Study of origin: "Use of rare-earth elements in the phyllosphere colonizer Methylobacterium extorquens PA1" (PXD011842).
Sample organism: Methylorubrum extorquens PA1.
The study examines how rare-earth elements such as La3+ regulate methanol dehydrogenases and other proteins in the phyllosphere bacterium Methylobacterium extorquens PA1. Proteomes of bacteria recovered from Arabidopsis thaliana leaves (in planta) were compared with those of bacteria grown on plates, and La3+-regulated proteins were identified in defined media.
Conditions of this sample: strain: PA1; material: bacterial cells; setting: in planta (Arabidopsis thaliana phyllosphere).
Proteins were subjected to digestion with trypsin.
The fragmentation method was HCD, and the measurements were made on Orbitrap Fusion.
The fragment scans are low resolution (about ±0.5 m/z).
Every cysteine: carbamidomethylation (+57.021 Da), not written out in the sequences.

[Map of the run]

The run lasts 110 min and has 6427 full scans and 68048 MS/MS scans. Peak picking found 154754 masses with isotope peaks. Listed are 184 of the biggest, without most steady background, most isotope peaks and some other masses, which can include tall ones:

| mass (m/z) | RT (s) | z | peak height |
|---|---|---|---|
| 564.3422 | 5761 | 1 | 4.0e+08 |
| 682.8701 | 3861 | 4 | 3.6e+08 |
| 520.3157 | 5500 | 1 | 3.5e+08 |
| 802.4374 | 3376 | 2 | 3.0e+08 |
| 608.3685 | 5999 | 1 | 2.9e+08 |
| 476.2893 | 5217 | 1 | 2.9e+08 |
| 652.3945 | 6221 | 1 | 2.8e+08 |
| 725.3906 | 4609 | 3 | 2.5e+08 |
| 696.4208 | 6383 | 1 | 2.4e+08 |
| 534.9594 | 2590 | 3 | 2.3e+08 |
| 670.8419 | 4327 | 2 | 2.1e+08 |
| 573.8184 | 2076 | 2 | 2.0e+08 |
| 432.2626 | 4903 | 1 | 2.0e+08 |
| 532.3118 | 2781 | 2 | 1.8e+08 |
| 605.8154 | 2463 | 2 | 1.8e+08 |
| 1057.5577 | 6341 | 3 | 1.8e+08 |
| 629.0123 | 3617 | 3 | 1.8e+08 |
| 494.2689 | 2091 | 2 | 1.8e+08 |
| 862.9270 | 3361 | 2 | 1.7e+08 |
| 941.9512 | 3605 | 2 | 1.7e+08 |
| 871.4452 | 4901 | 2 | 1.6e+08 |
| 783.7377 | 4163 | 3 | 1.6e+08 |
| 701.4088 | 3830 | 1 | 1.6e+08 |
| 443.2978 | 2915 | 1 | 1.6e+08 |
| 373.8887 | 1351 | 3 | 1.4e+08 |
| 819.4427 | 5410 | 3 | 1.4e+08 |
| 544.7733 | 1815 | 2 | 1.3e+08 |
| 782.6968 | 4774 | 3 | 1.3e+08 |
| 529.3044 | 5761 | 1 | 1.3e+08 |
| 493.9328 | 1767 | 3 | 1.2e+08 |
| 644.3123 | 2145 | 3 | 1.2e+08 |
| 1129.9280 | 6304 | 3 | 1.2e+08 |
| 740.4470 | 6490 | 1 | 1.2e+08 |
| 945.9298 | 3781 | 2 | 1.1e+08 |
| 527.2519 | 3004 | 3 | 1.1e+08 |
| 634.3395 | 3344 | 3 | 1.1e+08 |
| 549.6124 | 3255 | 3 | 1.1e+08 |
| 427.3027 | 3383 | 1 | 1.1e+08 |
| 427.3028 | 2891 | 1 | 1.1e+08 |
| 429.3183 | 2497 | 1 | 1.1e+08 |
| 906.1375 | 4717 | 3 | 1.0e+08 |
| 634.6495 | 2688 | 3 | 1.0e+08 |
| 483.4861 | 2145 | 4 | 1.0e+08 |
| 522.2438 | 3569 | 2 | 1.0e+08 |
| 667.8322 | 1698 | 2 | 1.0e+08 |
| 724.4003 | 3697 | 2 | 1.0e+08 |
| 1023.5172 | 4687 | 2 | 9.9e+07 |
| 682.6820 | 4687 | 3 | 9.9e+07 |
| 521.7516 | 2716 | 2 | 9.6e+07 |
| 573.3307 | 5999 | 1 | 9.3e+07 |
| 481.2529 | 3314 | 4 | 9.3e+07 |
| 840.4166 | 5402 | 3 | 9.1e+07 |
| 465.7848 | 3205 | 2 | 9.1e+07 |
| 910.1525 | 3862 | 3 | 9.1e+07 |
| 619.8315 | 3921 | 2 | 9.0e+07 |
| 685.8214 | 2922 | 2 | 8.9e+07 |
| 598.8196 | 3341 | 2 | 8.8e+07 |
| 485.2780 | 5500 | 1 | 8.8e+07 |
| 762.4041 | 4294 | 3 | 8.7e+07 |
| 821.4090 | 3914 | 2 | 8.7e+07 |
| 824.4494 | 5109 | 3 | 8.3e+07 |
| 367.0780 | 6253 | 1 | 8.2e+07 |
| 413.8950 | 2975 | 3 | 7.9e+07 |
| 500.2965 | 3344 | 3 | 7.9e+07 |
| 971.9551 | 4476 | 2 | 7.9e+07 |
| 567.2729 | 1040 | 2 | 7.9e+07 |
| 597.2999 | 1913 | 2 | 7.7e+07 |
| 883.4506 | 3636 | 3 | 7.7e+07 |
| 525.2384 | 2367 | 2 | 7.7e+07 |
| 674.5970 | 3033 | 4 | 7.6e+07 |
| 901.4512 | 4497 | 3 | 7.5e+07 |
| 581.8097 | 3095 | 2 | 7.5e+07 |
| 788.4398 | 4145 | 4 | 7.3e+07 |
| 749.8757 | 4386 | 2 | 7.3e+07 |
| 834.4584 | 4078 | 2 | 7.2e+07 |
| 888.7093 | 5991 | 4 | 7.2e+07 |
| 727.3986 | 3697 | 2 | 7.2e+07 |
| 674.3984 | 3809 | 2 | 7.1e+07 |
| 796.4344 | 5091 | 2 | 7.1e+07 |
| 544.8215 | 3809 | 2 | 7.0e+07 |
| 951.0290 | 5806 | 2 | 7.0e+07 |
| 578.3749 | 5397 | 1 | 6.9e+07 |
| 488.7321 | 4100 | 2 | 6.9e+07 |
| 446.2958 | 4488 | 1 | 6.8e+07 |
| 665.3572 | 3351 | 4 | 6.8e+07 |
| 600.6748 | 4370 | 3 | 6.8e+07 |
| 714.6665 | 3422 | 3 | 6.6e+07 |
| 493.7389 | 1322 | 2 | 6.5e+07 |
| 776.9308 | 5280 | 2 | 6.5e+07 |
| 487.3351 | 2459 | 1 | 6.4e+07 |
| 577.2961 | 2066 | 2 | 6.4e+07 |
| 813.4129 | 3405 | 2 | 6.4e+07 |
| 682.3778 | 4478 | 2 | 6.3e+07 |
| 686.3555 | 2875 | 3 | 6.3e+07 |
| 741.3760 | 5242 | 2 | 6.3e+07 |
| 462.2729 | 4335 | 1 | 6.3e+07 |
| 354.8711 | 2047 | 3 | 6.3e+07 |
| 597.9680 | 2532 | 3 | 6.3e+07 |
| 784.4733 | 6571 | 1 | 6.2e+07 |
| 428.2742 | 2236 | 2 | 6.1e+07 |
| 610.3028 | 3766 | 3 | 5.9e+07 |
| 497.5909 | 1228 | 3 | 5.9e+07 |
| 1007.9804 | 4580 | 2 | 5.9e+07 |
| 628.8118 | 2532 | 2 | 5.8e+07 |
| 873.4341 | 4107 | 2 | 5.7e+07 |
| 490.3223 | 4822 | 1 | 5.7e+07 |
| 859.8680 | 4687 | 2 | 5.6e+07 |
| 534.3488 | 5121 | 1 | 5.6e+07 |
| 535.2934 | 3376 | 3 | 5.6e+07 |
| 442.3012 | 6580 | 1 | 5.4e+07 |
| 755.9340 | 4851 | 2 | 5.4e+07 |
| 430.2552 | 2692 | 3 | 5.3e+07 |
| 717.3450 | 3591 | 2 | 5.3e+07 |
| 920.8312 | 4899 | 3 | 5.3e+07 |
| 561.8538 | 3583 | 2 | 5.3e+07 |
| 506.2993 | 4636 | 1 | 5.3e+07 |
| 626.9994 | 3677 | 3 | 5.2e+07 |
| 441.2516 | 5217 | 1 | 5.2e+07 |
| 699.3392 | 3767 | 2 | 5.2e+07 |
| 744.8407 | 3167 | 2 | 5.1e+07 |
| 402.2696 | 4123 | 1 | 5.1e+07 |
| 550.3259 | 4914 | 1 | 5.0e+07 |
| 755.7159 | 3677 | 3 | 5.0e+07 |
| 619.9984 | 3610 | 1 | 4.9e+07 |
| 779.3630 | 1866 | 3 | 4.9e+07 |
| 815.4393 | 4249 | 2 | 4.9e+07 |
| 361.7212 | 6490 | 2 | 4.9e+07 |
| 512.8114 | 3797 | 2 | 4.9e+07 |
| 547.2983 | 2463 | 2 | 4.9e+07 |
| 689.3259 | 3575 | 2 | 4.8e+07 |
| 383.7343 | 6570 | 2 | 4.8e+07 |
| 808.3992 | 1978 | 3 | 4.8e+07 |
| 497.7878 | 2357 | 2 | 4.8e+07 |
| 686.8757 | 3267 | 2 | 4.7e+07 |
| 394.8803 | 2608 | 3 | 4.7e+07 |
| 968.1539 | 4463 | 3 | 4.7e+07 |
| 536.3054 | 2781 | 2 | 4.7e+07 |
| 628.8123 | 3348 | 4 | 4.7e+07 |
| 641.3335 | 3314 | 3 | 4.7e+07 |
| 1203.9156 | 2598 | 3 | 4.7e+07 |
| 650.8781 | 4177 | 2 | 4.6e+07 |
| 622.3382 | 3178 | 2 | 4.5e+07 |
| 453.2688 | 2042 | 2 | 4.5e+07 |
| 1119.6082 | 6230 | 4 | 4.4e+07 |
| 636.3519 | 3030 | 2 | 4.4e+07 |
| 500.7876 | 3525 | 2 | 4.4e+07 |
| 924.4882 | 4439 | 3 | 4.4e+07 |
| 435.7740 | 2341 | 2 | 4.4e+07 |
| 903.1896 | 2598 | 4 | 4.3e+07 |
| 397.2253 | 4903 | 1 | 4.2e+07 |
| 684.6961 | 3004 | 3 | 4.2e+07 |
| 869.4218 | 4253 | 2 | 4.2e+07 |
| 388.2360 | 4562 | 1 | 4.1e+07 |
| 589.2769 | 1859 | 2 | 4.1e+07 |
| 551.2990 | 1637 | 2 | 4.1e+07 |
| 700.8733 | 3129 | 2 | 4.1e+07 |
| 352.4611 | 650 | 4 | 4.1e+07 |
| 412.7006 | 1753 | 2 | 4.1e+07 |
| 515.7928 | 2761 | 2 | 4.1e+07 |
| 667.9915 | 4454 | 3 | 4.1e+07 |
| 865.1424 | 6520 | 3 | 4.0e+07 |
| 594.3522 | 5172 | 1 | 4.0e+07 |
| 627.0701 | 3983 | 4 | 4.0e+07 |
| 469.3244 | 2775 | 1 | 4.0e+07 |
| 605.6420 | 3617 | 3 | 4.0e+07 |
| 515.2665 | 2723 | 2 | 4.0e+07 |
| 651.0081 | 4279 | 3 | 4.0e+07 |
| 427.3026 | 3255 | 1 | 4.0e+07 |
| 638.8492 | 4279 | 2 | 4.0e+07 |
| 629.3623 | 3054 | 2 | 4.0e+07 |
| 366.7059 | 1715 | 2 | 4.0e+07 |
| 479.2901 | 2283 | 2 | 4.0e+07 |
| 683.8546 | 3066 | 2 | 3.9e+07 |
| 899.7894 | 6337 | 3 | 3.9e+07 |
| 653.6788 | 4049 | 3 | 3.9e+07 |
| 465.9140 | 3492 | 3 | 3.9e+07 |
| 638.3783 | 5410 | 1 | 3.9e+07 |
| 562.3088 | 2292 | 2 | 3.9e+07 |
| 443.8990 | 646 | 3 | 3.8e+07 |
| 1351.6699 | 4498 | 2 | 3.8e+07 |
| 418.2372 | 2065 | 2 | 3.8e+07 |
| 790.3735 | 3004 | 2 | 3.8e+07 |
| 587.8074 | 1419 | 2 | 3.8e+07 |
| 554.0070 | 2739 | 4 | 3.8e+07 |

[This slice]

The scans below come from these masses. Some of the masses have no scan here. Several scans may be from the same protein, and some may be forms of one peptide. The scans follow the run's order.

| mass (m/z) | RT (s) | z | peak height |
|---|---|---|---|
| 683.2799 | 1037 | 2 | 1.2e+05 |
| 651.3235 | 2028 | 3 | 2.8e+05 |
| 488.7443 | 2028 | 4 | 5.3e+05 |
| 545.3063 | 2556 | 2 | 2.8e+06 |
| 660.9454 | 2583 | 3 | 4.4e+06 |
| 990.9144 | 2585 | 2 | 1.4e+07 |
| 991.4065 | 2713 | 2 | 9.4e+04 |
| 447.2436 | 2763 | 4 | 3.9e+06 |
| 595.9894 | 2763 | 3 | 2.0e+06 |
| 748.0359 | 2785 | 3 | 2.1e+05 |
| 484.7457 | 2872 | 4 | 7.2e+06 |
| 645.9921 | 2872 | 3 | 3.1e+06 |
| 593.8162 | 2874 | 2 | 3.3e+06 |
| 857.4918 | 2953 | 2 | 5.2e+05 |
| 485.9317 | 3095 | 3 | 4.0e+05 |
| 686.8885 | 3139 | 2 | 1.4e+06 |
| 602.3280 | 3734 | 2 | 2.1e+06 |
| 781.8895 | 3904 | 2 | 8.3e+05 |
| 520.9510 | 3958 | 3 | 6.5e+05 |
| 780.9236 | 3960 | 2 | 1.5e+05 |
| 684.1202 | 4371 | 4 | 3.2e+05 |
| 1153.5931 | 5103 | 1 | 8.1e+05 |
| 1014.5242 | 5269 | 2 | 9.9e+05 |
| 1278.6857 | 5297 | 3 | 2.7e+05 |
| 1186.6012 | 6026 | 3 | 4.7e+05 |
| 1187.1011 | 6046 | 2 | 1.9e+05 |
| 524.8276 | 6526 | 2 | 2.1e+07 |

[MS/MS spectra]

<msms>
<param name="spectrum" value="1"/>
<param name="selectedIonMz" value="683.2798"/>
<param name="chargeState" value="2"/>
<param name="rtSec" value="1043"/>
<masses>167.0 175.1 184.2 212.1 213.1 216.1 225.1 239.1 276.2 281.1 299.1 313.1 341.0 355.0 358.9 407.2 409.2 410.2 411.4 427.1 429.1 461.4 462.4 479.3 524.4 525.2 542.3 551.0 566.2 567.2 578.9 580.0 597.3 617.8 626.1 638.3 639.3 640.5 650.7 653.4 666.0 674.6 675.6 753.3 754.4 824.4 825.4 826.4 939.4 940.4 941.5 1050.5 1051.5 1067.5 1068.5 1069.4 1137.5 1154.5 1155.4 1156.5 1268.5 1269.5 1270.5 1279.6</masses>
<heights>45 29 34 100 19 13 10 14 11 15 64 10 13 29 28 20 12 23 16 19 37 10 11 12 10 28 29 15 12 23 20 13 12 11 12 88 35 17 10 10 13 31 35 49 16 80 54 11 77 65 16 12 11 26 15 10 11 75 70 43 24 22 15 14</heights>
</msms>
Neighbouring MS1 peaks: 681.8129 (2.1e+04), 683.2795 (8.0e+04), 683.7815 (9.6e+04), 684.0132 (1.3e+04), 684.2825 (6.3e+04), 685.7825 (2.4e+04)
Interpreted peaks: 175.1 (y1) | 184.2 (a2) | 212.1 (b2) | 276.2 (y2) | 281.1 (b3-H2O) | 299.1 (b3) | 407.2 (y3) | 409.2 (b4-H2O) | 410.2 (b4-NH3) | 427.1 (b4) | 525.2 (b5-NH3) | 542.3 (b5) | 567.2 (y4) | 638.3 (y5) | 639.3 (y5 isotope) | 674.6 (precursor-H2O++) | 753.3 (y6) | 754.4 (y6 isotope) | 824.4 (y7) | 825.4 (y7 isotope) | 939.4 (y8) | 1050.5 (y9-NH3) | 1067.5 (y9) | 1068.5 (y9 isotope) | 1154.5 (y10) | 1268.5 (y11) | 1269.5 (y11 isotope)
Rank 1: PNSQDADACMTR - near certain

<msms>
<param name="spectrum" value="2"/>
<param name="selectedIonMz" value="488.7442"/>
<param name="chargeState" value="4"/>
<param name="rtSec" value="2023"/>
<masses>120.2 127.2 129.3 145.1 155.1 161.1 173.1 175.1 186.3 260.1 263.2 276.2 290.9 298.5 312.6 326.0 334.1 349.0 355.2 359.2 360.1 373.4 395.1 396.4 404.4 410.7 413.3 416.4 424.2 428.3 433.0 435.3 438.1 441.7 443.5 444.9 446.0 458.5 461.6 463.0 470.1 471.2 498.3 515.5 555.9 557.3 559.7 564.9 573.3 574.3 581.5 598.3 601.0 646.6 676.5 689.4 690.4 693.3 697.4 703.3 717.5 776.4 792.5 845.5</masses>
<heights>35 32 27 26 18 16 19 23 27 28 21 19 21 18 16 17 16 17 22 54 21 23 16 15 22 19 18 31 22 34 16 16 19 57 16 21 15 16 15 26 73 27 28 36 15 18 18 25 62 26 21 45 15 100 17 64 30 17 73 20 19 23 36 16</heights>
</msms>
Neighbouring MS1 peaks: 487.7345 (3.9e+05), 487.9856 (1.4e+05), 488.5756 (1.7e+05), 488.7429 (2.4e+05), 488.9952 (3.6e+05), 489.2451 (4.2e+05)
Interpreted peaks: 120.2 (imm. F) | 127.2 (a2) | 155.1 (b2) | 175.1 (y1) | 276.2 (y2) | 413.3 (y3 or y7++) | 441.7 (y8++) | 470.1 (y4) | 471.2 (y4 isotope) | 498.3 (y9++) | 598.3 (y5) | 697.4 (y6)
Rank 1: GPVGHGFASM(ox)LGQVQGHTR - near certain

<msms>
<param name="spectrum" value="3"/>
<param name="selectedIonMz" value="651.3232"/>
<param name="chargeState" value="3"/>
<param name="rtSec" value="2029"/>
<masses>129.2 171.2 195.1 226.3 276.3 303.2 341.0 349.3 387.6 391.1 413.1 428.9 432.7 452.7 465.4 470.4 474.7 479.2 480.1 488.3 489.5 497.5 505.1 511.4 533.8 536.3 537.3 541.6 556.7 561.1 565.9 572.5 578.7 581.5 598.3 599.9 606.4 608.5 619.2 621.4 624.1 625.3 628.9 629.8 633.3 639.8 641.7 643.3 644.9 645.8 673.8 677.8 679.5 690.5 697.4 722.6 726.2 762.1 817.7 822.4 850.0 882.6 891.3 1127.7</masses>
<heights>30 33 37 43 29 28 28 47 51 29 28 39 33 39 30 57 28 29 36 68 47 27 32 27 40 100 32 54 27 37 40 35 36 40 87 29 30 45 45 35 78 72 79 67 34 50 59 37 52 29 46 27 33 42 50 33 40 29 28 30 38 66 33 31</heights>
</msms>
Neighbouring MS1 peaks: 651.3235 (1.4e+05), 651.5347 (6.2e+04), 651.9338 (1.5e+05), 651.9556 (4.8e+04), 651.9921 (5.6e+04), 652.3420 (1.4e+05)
Same neutral mass as scan 2, in a different charge state and at about the same time. Shared peaks include scan 2's y2, y4, y5 and y6.
Interpreted peaks: 226.3 (a3) | 276.3 (y2) | 413.1 (y3 or y7++) | 470.4 (y4) | 479.2 (b10++) | 598.3 (y5) | 606.4 (y11-H2O++) | 677.8 (b14++) | 697.4 (y6) | 850.0 (y16++) | 882.6 (y8) | 1127.7 (b12)
Rank 1: GPVGHGFASM(ox)LGQVQGHTR - near certain

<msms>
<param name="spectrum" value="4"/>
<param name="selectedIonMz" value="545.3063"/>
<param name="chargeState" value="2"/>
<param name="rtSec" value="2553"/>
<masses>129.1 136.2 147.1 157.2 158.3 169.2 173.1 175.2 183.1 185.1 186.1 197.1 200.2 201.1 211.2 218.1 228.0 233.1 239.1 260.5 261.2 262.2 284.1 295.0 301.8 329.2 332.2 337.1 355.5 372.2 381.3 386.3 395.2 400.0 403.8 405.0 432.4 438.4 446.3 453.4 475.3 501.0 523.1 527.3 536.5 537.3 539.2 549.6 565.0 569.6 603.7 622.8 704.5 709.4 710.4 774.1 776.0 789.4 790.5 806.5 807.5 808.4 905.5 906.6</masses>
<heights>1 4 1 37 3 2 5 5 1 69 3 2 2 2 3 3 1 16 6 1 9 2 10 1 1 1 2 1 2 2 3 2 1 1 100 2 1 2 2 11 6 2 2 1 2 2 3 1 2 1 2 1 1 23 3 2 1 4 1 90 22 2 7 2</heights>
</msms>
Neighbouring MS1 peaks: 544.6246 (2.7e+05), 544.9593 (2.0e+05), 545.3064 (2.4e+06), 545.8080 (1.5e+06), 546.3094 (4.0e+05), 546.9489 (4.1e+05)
Interpreted peaks: 136.2 (imm. Y) | 157.2 (a2) | 175.2 (y1) | 185.1 (b2) | 284.1 (b3) | 381.3 (b4) | 403.8 (y7++) | 453.4 (y8++) | 475.3 (y4) | 709.4 (y6) | 710.4 (y6 isotope) | 789.4 (y7-NH3) | 790.5 (y7-NH3 isotope) | 806.5 (y7) | 807.5 (y7 isotope) | 905.5 (y8) | 906.6 (y8 isotope)
Rank 1: AIVPYANSVR - near certain

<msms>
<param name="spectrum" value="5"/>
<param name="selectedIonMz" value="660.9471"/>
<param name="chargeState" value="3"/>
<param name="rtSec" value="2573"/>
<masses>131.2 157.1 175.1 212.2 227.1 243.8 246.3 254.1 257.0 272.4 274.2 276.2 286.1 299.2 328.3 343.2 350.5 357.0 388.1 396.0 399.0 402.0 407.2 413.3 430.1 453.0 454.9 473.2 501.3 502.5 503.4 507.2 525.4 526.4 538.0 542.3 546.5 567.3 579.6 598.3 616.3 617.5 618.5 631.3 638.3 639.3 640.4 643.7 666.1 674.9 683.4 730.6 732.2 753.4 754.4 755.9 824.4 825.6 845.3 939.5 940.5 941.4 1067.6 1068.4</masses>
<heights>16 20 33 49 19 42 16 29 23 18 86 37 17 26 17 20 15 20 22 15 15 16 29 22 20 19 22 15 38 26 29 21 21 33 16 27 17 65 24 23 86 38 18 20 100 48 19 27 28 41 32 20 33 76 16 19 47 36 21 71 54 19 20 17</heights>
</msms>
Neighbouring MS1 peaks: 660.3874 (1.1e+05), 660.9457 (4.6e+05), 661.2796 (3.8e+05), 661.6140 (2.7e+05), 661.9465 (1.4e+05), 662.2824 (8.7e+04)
Compared with scan 1, the neutral mass is about 615.27 Da heavier. Recurring here: that scan's y2, y3, y4, y5, y6, y7, y8 and y9.
Interpreted peaks: 157.1 (y1-H2O) | 175.1 (y1) | 274.2 (b2) | 276.2 (y2) | 407.2 (y3) | 501.3 (b5) | 525.4 (y9-H2O++) | 567.3 (y4) | 579.6 (b11++) | 598.3 (b6-H2O) | 616.3 (b6) | 617.5 (b6 isotope) | 638.3 (y5) | 639.3 (y5 isotope) | 683.4 (y12++) | 753.4 (y6) | 754.4 (y6 isotope) | 824.4 (y7) | 939.5 (y8) | 940.5 (y8 isotope) | 1067.6 (y9) | 1068.4 (y9 isotope)
Rank 1: LCAGVDPNSQDADACMTR - near certain

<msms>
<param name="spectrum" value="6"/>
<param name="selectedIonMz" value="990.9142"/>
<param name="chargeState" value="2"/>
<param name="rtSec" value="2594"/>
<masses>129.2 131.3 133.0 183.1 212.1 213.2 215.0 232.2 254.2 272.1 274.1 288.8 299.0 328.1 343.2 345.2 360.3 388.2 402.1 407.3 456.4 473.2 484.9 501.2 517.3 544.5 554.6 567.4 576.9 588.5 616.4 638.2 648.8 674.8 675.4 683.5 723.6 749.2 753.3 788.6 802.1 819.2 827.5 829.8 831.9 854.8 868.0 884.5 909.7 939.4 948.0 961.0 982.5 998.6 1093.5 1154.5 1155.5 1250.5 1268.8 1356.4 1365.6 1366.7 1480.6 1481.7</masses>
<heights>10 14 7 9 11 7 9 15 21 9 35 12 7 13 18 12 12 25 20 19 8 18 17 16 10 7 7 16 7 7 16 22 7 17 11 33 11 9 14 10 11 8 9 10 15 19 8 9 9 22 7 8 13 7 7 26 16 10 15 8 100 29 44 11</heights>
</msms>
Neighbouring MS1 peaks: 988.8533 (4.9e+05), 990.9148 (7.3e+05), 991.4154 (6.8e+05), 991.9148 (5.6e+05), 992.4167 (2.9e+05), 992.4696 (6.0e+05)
The same neutral mass as scan 5, at another charge and at about the same time. The peaks in common include that scan's b5, b6, y3, y4, y5, y6, y8 and y12++.
Interpreted peaks: 274.1 (b2) | 345.2 (b3) | 402.1 (b4) | 407.3 (y3) | 473.2 (a5) | 501.2 (b5) | 567.4 (y4) | 588.5 (a6) | 616.4 (b6) | 638.2 (y5) | 683.5 (y12++) | 753.3 (y6) | 819.2 (y15++) | 827.5 (b8) | 939.4 (y8) | 1154.5 (y10) | 1155.5 (y10 isotope) | 1250.5 (y11-H2O) | 1365.6 (y12) | 1366.7 (y12 isotope) | 1480.6 (y13) | 1481.7 (y13 isotope)
Rank 1: LCAGVDPNSQDADACMTR - near certain

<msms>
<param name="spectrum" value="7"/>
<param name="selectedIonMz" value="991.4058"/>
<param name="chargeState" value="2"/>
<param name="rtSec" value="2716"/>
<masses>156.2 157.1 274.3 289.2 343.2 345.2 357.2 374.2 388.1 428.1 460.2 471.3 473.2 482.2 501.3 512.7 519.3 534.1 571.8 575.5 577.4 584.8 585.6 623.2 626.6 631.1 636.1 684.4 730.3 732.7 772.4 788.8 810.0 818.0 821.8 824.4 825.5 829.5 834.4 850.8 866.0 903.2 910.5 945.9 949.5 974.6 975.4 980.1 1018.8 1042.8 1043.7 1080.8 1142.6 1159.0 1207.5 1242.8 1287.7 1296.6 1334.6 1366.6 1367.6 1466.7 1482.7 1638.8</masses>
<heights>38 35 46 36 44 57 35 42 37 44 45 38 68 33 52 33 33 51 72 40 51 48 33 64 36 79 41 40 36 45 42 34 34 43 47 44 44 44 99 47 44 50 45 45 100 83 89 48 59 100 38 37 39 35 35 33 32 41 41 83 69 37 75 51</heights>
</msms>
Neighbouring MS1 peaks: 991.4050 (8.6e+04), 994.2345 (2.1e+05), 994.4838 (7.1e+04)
Interpreted peaks: 274.3 (b2) | 345.2 (b3) | 501.3 (b5) | 824.4 (y7) | 1366.6 (y12) | 1367.6 (y12 isotope)
Rank 1: LCAGVDPN(deam)SQDADACMTR - toss-up; else LCAGVDPNSQ(deam)DADACMTR - long shot
Same sequence; the site is what is uncertain.

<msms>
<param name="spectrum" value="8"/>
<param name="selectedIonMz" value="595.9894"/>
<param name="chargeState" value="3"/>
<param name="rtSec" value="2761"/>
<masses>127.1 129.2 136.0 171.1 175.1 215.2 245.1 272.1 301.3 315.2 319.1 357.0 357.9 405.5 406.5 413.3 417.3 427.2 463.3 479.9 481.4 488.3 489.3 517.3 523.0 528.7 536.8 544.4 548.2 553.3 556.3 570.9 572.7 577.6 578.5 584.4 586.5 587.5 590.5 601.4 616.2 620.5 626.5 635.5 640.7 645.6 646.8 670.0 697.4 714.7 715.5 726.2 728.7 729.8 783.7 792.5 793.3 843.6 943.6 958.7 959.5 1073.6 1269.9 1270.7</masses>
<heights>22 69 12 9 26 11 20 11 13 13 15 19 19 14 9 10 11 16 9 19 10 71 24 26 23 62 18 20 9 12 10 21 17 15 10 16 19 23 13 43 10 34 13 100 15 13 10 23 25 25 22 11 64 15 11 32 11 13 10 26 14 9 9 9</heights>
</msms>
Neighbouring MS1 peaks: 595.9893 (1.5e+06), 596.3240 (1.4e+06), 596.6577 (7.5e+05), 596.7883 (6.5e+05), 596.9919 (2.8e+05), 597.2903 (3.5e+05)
Interpreted peaks: 129.2 (y1-H2O) | 175.1 (a2) | 301.3 (y5++) | 417.3 (y3) | 479.9 (y8++) | 488.3 (y4) | 489.3 (y4 isotope) | 517.3 (b5) | 528.7 (y14+++) | 536.8 (b10++ or y9++) | 572.7 (y15+++) | 584.4 (y5-NH3 or b11-H2O++) | 601.4 (y5) | 635.5 (y11++) | 697.4 (b7-H2O or y6-NH3) | 714.7 (y6) | 728.7 (y13++) | 792.5 (y14++) | 843.6 (y7) | 943.6 (b9) | 958.7 (y8) | 959.5 (y8 isotope) | 1269.9 (y11)
Rank 1: AMKGEPTIDELIANRK - near certain

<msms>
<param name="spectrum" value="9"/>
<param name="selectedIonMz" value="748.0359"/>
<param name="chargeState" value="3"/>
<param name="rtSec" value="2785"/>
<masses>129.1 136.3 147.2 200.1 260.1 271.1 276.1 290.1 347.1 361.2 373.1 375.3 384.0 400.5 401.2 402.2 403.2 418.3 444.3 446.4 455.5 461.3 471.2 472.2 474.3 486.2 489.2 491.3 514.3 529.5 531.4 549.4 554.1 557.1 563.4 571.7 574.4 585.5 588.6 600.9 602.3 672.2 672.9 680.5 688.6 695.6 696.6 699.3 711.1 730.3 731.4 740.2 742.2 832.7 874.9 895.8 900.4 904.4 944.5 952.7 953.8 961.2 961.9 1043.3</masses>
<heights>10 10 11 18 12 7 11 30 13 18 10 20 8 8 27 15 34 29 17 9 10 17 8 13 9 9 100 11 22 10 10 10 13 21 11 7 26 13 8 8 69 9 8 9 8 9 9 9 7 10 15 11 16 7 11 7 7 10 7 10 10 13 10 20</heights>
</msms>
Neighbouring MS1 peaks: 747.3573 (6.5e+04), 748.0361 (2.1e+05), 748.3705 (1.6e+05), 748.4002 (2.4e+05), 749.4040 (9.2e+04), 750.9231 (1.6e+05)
Interpreted peaks: nothing assigned
Rank 1: not identified

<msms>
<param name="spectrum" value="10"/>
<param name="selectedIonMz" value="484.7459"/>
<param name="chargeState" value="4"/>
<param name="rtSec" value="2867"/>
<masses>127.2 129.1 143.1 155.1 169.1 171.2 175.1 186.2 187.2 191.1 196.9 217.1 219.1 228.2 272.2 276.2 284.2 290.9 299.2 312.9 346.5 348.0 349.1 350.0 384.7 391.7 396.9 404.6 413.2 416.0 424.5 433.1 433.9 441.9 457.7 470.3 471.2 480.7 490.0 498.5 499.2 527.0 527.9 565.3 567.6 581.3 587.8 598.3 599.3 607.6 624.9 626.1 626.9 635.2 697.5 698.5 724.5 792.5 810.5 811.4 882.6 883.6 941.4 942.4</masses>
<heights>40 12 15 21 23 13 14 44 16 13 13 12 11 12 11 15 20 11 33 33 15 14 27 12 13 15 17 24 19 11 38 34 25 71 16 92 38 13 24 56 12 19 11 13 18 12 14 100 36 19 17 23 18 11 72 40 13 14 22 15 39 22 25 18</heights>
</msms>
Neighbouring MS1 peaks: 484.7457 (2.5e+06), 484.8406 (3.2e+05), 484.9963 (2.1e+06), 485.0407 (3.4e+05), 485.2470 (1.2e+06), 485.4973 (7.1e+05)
Against scan 2, the neutral mass is about 15.99 Da lighter. The peaks in common include that scan's b2, y1, y2, y4, y5, y6, y8++ and y9++.
Interpreted peaks: 127.2 (a2) | 155.1 (b2) | 175.1 (y1) | 276.2 (y2) | 396.9 (b9-H2O++) | 413.2 (y3) | 441.9 (y8++) | 470.3 (y4) | 498.5 (y9++) | 581.3 (y5-NH3) | 598.3 (y5) | 599.3 (y5 isotope) | 607.6 (y11++) | 697.5 (y6) | 698.5 (y6 isotope) | 810.5 (b9) | 811.4 (b9 isotope) | 882.6 (y8) | 883.6 (y8 isotope) | 941.4 (b10) | 942.4 (b10 isotope)
Rank 1: GPVGHGFASMLGQVQGHTR - near certain

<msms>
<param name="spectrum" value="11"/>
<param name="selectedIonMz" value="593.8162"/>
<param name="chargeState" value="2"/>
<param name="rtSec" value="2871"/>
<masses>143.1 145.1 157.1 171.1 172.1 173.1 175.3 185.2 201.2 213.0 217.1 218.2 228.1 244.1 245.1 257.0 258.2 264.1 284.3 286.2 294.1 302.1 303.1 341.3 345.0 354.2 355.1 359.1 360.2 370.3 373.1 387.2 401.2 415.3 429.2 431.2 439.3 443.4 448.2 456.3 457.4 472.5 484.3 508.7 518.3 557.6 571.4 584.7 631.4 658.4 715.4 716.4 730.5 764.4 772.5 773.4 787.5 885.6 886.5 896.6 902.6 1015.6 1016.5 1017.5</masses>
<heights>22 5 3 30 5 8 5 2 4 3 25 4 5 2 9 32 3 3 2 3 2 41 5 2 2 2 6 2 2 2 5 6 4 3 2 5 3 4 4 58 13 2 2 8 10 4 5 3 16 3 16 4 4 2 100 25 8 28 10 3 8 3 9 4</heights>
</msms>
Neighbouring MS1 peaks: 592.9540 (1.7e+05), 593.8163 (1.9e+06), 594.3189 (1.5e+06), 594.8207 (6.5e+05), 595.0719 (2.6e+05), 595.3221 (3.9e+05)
Interpreted peaks: 143.1 (a2) | 157.1 (y1-H2O) | 171.1 (b2) | 175.3 (y1) | 284.3 (b3-H2O) | 302.1 (b3) | 341.3 (y3-H2O) | 415.3 (b4) | 439.3 (y4-NH3) | 456.3 (y4) | 457.4 (y4 isotope) | 508.7 (y10++) | 571.4 (y5) | 658.4 (y6) | 715.4 (y7) | 716.4 (y7 isotope) | 772.5 (y8) | 773.4 (y8 isotope) | 885.6 (y9) | 886.5 (y9 isotope) | 1016.5 (y10) | 1017.5 (y10 isotope)
Rank 1: AVMLGGSDPALR - near certain

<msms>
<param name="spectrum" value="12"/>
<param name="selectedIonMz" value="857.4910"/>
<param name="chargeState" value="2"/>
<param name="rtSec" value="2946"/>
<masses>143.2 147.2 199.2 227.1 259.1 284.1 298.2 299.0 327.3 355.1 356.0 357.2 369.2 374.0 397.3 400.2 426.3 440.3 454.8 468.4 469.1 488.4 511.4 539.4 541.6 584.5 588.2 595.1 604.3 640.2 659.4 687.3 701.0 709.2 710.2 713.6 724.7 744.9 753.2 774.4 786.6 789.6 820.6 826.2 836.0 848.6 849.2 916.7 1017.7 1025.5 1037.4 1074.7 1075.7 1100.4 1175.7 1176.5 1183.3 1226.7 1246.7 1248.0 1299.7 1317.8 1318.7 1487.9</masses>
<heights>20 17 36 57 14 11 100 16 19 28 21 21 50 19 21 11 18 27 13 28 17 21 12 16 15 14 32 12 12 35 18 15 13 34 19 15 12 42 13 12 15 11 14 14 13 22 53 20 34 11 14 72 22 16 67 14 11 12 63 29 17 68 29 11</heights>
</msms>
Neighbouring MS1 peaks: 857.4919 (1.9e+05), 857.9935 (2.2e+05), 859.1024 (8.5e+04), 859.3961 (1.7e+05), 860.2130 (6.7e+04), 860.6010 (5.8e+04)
Interpreted peaks: 147.2 (y1) | 199.2 (a2) | 227.1 (b2) | 298.2 (b3) | 397.3 (b4) | 468.4 (b5) | 488.4 (y5) | 511.4 (a6) | 539.4 (b6) | 588.2 (y12++) | 659.4 (y14++) | 709.2 (y15++) | 713.6 (b15++) | 744.9 (y16++) | 848.6 (precursor-H2O++) | 916.7 (y9) | 1017.7 (y10) | 1074.7 (y11) | 1075.7 (y11 isotope) | 1175.7 (y12) | 1176.5 (y12 isotope) | 1226.7 (b13) | 1246.7 (y13) | 1317.8 (y14) | 1318.7 (y14 isotope) | 1487.9 (y16)
Rank 1: LIAVAATGTDVVDKAAAK - near certain

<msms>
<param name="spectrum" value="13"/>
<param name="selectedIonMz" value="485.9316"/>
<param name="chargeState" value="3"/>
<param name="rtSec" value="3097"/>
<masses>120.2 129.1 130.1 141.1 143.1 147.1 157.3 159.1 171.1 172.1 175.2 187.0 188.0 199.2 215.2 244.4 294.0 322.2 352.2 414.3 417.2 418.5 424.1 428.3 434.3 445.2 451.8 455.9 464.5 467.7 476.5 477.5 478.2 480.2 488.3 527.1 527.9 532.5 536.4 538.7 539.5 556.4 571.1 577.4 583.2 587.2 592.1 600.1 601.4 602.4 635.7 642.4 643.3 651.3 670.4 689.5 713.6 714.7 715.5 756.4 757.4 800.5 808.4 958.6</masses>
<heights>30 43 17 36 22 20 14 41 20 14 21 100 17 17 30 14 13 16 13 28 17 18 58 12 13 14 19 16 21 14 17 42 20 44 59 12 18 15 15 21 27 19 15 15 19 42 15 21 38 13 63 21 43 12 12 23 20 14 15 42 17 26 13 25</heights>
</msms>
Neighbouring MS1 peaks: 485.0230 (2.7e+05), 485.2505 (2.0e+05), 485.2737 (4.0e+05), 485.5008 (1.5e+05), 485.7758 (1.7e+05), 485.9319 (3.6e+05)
Against scan 8, this peptide measures about 330.17 Da lighter. Recurring here: scan 8's y3, y4, y5, y8 and y11++. Moved by the same mass: that scan's b5 to 187.0 (b2 here).
Interpreted peaks: 129.1 (y1-H2O) | 147.1 (y1) | 159.1 (a2) | 187.0 (b2) | 417.2 (y3) | 424.1 (y11+++) | 428.3 (b8++) | 488.3 (y4) | 536.4 (y9++) | 577.4 (b11++) | 587.2 (y10++) | 601.4 (y5) | 602.4 (y5 isotope) | 635.7 (y11++) | 958.6 (y8)
Rank 1: GEPTIDELIANRK - near certain

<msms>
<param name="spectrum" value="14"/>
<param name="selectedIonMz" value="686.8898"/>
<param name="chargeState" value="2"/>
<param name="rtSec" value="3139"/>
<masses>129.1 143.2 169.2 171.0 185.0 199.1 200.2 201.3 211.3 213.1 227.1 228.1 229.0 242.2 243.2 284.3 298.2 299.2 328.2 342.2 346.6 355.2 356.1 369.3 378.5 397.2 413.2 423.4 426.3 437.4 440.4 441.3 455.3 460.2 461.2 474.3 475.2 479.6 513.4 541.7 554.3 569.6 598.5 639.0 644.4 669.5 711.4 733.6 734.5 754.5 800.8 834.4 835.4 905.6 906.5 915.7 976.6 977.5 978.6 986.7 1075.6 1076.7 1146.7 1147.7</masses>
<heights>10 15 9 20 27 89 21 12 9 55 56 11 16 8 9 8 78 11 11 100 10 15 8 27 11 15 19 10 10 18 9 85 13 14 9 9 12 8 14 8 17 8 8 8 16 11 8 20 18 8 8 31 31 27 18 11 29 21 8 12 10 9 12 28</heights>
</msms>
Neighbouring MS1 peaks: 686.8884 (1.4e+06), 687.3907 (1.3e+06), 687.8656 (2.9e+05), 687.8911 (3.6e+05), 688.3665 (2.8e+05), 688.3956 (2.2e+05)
Relative to scan 12, this peptide measures about 341.20 Da lighter. Recurring here: that scan's b2, b3 and b4. Moved by the same mass: that scan's y11 to 733.6 (y7 here), y12 to 834.4 (y8 here), y13 to 905.6 (y9 here), y14 to 976.6 (y10 here), y16 to 1146.7 (y12 here).
Interpreted peaks: 129.1 (y1-H2O) | 199.1 (a2) | 227.1 (b2) | 298.2 (b3) | 369.3 (a4) | 397.2 (b4) | 440.4 (a5) | 460.2 (y4) | 733.6 (y7) | 834.4 (y8) | 905.6 (y9) | 906.5 (y9 isotope) | 976.6 (y10) | 977.5 (y10 isotope) | 1075.6 (y11) | 1146.7 (y12)
Rank 1: LIAVAATGTDVVDK - near certain

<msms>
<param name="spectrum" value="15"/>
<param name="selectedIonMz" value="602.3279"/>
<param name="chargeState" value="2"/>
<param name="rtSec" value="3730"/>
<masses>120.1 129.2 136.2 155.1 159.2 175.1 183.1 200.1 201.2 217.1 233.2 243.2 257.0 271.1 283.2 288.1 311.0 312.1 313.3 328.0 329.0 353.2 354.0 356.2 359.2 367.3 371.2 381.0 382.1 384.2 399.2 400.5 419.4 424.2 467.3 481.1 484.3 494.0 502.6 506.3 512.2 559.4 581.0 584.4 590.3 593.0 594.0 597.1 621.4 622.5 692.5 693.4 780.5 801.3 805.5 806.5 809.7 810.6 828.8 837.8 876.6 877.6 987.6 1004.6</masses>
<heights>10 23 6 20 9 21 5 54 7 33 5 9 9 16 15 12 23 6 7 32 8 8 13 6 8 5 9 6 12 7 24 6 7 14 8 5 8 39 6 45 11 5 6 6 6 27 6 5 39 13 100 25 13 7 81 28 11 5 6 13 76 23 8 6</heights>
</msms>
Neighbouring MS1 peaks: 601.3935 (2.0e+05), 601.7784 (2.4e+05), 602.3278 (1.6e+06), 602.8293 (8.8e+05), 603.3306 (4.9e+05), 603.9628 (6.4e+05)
Interpreted peaks: 120.1 (imm. F) | 129.2 (b2) | 175.1 (y1) | 200.1 (b3) | 271.1 (y2-NH3) | 288.1 (y2) | 311.0 (b4-NH3) | 328.0 (b4) | 359.2 (y3) | 371.2 (a5) | 382.1 (b5-NH3) | 399.2 (b5) | 484.3 (a6) | 506.3 (y4) | 512.2 (b6) | 621.4 (y5) | 622.5 (y5 isotope) | 692.5 (y6) | 693.4 (y6 isotope) | 805.5 (y7) | 806.5 (y7 isotope) | 876.6 (y8) | 877.6 (y8 isotope) | 987.6 (y9-NH3) | 1004.6 (y9)
Rank 1: AGAQALADFAIR - near certain

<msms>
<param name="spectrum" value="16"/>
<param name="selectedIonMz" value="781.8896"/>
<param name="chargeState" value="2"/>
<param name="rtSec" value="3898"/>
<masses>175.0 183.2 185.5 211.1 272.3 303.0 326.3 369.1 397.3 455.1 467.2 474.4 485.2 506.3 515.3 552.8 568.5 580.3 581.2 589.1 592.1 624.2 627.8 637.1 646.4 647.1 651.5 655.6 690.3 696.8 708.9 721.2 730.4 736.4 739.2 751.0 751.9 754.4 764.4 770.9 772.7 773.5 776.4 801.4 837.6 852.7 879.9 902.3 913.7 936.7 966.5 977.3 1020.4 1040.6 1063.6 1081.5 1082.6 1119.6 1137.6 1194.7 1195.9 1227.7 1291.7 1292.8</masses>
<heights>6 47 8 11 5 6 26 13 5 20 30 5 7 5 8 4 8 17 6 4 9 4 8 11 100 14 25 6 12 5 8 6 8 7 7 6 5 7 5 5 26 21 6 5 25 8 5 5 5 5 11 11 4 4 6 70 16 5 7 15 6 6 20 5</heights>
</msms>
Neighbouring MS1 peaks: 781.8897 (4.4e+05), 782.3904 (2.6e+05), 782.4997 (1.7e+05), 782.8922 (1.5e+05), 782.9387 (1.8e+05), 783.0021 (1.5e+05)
Interpreted peaks: 175.0 (y1) | 272.3 (b3) | 369.1 (b4) | 467.2 (y3) | 580.3 (y4) | 581.2 (y4 isotope) | 646.4 (y11++) | 651.5 (y5) | 772.7 (precursor-H2O++) | 837.6 (y7) | 966.5 (y8) | 1063.6 (y9-H2O) | 1081.5 (y9) | 1082.6 (y9 isotope) | 1194.7 (y10) | 1195.9 (y10 isotope) | 1291.7 (y11) | 1292.8 (y11 isotope)
Rank 1: GDVPLDESVAIYER - near certain

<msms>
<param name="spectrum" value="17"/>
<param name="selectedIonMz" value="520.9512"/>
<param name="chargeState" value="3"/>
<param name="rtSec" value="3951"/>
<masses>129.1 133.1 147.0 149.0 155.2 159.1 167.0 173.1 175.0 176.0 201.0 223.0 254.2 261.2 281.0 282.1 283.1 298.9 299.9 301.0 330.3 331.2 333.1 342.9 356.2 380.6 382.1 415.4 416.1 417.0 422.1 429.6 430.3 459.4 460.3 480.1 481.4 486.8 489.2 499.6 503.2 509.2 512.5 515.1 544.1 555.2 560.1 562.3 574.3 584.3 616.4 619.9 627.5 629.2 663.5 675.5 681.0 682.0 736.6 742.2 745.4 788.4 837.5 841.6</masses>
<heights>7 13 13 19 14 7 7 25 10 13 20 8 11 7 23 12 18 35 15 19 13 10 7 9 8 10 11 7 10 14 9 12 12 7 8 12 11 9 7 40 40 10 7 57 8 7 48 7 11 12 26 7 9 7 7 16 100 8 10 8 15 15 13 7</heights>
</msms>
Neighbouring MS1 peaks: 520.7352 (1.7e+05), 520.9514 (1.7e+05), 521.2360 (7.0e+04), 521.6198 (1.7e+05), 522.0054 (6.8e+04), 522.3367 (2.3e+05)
Interpreted peaks: 173.1 (a2) | 175.0 (y1) | 201.0 (b2) | 380.6 (y6++) | 460.3 (y3) | 486.8 (b9++) | 503.2 (y8++) | 515.1 (precursor-H2O+++) | 560.1 (y9++) | 629.2 (y5-NH3) | 681.0 (y11++) | 745.4 (y12++)
Rank 1: AEELLFVIGEERR - near certain

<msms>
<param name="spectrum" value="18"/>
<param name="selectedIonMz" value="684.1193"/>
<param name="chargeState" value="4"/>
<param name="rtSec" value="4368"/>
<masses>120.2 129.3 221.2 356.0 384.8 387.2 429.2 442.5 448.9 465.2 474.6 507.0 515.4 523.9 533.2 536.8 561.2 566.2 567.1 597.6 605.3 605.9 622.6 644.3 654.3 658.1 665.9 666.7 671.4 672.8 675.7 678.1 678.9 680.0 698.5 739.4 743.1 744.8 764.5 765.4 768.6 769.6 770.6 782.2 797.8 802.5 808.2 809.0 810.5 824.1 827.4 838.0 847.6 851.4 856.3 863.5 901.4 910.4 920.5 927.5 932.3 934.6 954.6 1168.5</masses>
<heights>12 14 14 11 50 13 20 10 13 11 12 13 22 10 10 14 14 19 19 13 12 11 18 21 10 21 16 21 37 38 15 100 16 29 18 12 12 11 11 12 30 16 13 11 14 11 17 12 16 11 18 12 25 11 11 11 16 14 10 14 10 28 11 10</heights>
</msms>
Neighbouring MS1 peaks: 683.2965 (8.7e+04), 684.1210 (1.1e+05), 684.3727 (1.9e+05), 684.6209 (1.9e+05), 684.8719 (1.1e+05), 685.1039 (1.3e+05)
Interpreted peaks: 120.2 (imm. F) | 384.8 (y7++) | 387.2 (y3) | 442.5 (y8++ or b4) | 515.4 (y4) | 671.4 (y6) | 680.0 (precursor-H2O++++) | 768.6 (y7) | 769.6 (y7 isotope) | 797.8 (b15++ or y15++) | 847.6 (y16++) | 910.4 (b9-NH3) | 927.5 (b9) | 954.6 (y9)
Rank 1: IKEALEGEGIVFLGHDAADPGVQLVR - very likely

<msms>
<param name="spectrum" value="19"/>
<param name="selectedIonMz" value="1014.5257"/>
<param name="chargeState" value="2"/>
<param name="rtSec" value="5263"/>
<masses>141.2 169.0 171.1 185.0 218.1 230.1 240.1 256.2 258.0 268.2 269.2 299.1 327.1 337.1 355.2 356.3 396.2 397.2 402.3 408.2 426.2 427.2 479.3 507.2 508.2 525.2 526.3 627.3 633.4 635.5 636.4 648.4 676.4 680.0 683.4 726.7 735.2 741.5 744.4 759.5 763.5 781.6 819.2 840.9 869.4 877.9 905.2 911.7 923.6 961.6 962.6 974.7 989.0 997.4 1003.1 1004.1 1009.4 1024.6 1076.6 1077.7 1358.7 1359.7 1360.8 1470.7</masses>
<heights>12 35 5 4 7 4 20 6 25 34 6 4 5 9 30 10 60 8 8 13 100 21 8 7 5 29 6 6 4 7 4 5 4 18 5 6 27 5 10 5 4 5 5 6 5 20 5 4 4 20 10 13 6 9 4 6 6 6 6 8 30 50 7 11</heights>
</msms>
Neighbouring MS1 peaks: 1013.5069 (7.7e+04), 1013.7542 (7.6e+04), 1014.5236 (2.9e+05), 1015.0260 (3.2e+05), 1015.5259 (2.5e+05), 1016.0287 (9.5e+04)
Interpreted peaks: 169.0 (b2) | 240.1 (a3) | 268.2 (b3) | 337.1 (y3-H2O) | 355.2 (y3) | 356.3 (y3 isotope) | 396.2 (b5) | 397.2 (b5 isotope) | 408.2 (y4-H2O) | 426.2 (y4) | 427.2 (y4 isotope) | 525.2 (b6 or y5)
Rank 1: APVAGERRGPFSYDVAAHK - very likely

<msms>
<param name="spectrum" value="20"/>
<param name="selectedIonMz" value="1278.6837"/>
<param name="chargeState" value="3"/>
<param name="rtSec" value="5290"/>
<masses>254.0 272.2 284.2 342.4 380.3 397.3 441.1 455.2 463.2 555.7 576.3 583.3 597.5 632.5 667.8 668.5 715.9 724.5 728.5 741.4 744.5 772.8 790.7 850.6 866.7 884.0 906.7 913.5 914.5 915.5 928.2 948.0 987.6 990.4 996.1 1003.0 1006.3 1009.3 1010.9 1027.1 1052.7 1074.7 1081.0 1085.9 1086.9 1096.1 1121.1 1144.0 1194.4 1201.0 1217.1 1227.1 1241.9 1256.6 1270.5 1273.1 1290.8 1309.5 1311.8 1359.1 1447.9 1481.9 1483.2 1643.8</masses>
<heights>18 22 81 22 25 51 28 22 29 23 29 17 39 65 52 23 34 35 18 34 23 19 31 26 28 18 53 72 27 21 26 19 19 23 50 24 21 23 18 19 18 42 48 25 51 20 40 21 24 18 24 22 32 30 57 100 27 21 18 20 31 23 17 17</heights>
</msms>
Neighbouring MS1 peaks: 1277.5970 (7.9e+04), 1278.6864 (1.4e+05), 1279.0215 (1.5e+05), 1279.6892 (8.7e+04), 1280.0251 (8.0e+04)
Interpreted peaks: 272.2 (y2) | 632.5 (b12++) | 667.8 (b13++) | 724.5 (b14++) | 741.4 (y14++) | 906.7 (b8) | 913.5 (y8) | 914.5 (y8 isotope) | 1074.7 (b22-H2O++) | 1447.9 (b14) | 1481.9 (y14)
Rank 1: VRPQNTLPTANAALPADIPGAPADPLASTVPQMTAIPR selected as M+1 - toss-up

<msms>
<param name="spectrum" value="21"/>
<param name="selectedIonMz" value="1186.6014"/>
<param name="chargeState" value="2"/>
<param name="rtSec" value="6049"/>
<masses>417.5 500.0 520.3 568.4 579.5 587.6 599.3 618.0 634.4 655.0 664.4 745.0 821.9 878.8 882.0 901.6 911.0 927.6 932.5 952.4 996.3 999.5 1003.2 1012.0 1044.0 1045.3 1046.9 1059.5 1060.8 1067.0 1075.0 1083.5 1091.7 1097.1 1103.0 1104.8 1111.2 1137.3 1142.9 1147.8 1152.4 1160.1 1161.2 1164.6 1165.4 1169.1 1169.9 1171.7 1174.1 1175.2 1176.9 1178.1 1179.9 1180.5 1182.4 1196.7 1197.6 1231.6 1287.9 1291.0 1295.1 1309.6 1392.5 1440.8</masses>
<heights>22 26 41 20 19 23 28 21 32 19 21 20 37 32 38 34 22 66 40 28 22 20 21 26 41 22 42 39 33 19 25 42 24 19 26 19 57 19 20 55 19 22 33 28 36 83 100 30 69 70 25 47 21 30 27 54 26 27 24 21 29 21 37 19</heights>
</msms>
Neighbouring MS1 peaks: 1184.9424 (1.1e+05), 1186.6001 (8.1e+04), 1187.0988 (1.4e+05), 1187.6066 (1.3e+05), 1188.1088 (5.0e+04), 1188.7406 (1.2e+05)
Interpreted peaks: 417.5 (y3) | 520.3 (b5) | 821.9 (b16++) | 932.5 (b9) | 1059.5 (y10) | 1196.7 (y11) | 1197.6 (y11 isotope) | 1309.6 (y12) | 1440.8 (y13)
Rank 1: AYADVLIDAMIHGASNEALLER - very likely

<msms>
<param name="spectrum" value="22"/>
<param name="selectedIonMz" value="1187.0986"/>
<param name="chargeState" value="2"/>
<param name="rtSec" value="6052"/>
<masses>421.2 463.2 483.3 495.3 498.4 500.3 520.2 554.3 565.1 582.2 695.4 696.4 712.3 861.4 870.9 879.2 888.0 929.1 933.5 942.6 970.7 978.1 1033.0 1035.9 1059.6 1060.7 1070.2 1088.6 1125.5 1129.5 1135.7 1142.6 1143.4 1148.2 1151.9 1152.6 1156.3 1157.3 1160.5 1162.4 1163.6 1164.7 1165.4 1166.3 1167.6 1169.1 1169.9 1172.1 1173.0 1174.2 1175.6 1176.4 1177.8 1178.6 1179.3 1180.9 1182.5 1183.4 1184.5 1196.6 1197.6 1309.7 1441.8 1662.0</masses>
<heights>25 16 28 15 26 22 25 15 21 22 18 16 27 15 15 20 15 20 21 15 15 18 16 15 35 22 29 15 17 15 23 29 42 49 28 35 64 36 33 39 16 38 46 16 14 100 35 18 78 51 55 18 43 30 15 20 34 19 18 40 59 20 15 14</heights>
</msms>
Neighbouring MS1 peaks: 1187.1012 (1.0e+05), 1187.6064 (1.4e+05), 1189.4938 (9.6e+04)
Interpreted peaks: 421.2 (b4) | 520.2 (b5) | 861.4 (b8) | 1059.6 (y10) | 1060.7 (y10 isotope) | 1177.8 (precursor-H2O++) | 1196.6 (y11) | 1309.7 (y12) | 1441.8 (b14)
Rank 1: AYADVLIDAMIHGASNEALLER selected as M+1 - long shot

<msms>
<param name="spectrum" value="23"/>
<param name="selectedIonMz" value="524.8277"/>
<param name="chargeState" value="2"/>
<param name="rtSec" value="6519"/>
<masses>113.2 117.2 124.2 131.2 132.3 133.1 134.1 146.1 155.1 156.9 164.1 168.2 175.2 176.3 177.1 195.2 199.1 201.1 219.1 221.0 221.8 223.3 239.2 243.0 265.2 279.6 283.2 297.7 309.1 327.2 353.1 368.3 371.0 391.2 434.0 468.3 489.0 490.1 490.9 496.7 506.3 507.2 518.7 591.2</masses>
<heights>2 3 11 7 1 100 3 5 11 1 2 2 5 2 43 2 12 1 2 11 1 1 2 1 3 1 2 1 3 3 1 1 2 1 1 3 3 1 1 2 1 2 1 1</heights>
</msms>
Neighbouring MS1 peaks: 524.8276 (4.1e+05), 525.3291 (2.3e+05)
Interpreted peaks: nothing assigned
Rank 1: unassigned

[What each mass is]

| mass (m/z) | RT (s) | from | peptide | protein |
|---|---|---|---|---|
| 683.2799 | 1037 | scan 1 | PNSQDADACMTR | 3',5'-cyclic-nucleotide phosphodiesterase (A0A1P8QJZ2) |
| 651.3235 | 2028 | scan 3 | GPVGHGFASM(ox)LGQVQGHTR | fae |
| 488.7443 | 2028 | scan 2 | GPVGHGFASM(ox)LGQVQGHTR | fae |
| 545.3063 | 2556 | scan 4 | AIVPYANSVR | hprA |
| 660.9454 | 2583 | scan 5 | LCAGVDPNSQDADACMTR | 3',5'-cyclic-nucleotide phosphodiesterase (A0A1P8QJZ2) |
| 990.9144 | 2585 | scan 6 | LCAGVDPNSQDADACMTR | 3',5'-cyclic-nucleotide phosphodiesterase (A0A1P8QJZ2) |
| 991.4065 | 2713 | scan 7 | LCAGVDPN(deam)SQDADACMTR (only a guess) | 3',5'-cyclic-nucleotide phosphodiesterase (A0A1P8QJZ2), if the peptide is right |
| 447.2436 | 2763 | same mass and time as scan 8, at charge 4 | AMKGEPTIDELIANRK | fae |
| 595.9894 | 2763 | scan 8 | AMKGEPTIDELIANRK | fae |
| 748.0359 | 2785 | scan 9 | no label | - |
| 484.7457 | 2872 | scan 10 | GPVGHGFASMLGQVQGHTR | fae |
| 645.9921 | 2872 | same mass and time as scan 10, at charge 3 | GPVGHGFASMLGQVQGHTR | fae |
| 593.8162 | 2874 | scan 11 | AVMLGGSDPALR | DUF1476 family protein (A0A1P8QJS1) |
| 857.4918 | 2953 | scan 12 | LIAVAATGTDVVDKAAAK | hprA |
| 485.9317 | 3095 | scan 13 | GEPTIDELIANRK | fae |
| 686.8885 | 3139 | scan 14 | LIAVAATGTDVVDK | hprA |
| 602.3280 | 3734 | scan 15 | AGAQALADFAIR | DUF1476 family protein (A0A1P8QJS1) |
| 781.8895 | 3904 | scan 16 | GDVPLDESVAIYER | xseB |
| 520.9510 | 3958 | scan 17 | AEELLFVIGEERR | DUF1476 family protein (A0A1P8QJS1) |
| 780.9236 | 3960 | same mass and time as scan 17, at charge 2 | AEELLFVIGEERR | DUF1476 family protein (A0A1P8QJS1) |
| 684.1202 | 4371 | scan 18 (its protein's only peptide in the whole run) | IKEALEGEGIVFLGHDAADPGVQLVR | GAF domain-containing protein (A0AAX3WMH9) (rests on one peptide) |
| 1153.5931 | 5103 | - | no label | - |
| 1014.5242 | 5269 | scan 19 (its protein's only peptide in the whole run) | APVAGERRGPFSYDVAAHK | Apolipoprotein A1/A4/E (A0A2N9AJV8) (rests on one peptide) |
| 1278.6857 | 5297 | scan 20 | VRPQNTLPTANAALPADIPGAPADPLASTVPQMTAIPR selected as M+1 (only a guess) | L,D-transpeptidase (A0A2N9AQX6), if the peptide is right |
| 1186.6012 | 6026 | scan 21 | AYADVLIDAMIHGASNEALLER | DUF1476 family protein (A0A1P8QJS1) |
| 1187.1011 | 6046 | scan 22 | AYADVLIDAMIHGASNEALLER selected as M+1 (only a guess) | DUF1476 family protein (A0A1P8QJS1), if the peptide is right |
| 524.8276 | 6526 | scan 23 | likely a PEG-type polymer or detergent, one of a series 44.026 Da apart in neutral mass | - |

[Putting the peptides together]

- Scans 1, 5 and 6: 2 peptides of 3',5'-cyclic-nucleotide phosphodiesterase (KEC54_04695, A0A1P8QJZ2, Methylorubrum extorquens). These scans cover residues 55-72 of its 102 residues. Scan 7 may belong here too.
- Scans 2, 3, 8, 10 and 13: 3 peptides of Formaldehyde activating enzyme homolog (fae, A0A2N9AUZ8, Methylorubrum extorquens). These scans cover residues 37-55 and 154-169 of its 182 residues.
- Scans 4, 12 and 14: 3 peptides of Glycerate dehydrogenase (hprA, A0A1S1P8W2, Methylorubrum extorquens). These scans cover residues 68-85 and 116-125 of its 314 residues.
- Scans 11, 15, 17 and 21: 4 peptides of DUF1476 family protein (KEC54_06430, A0A1P8QJS1, Methylorubrum extorquens). These scans cover residues 11-23, 29-40, 51-72 and 91-102 of its 119 residues. Scan 22 may belong here too.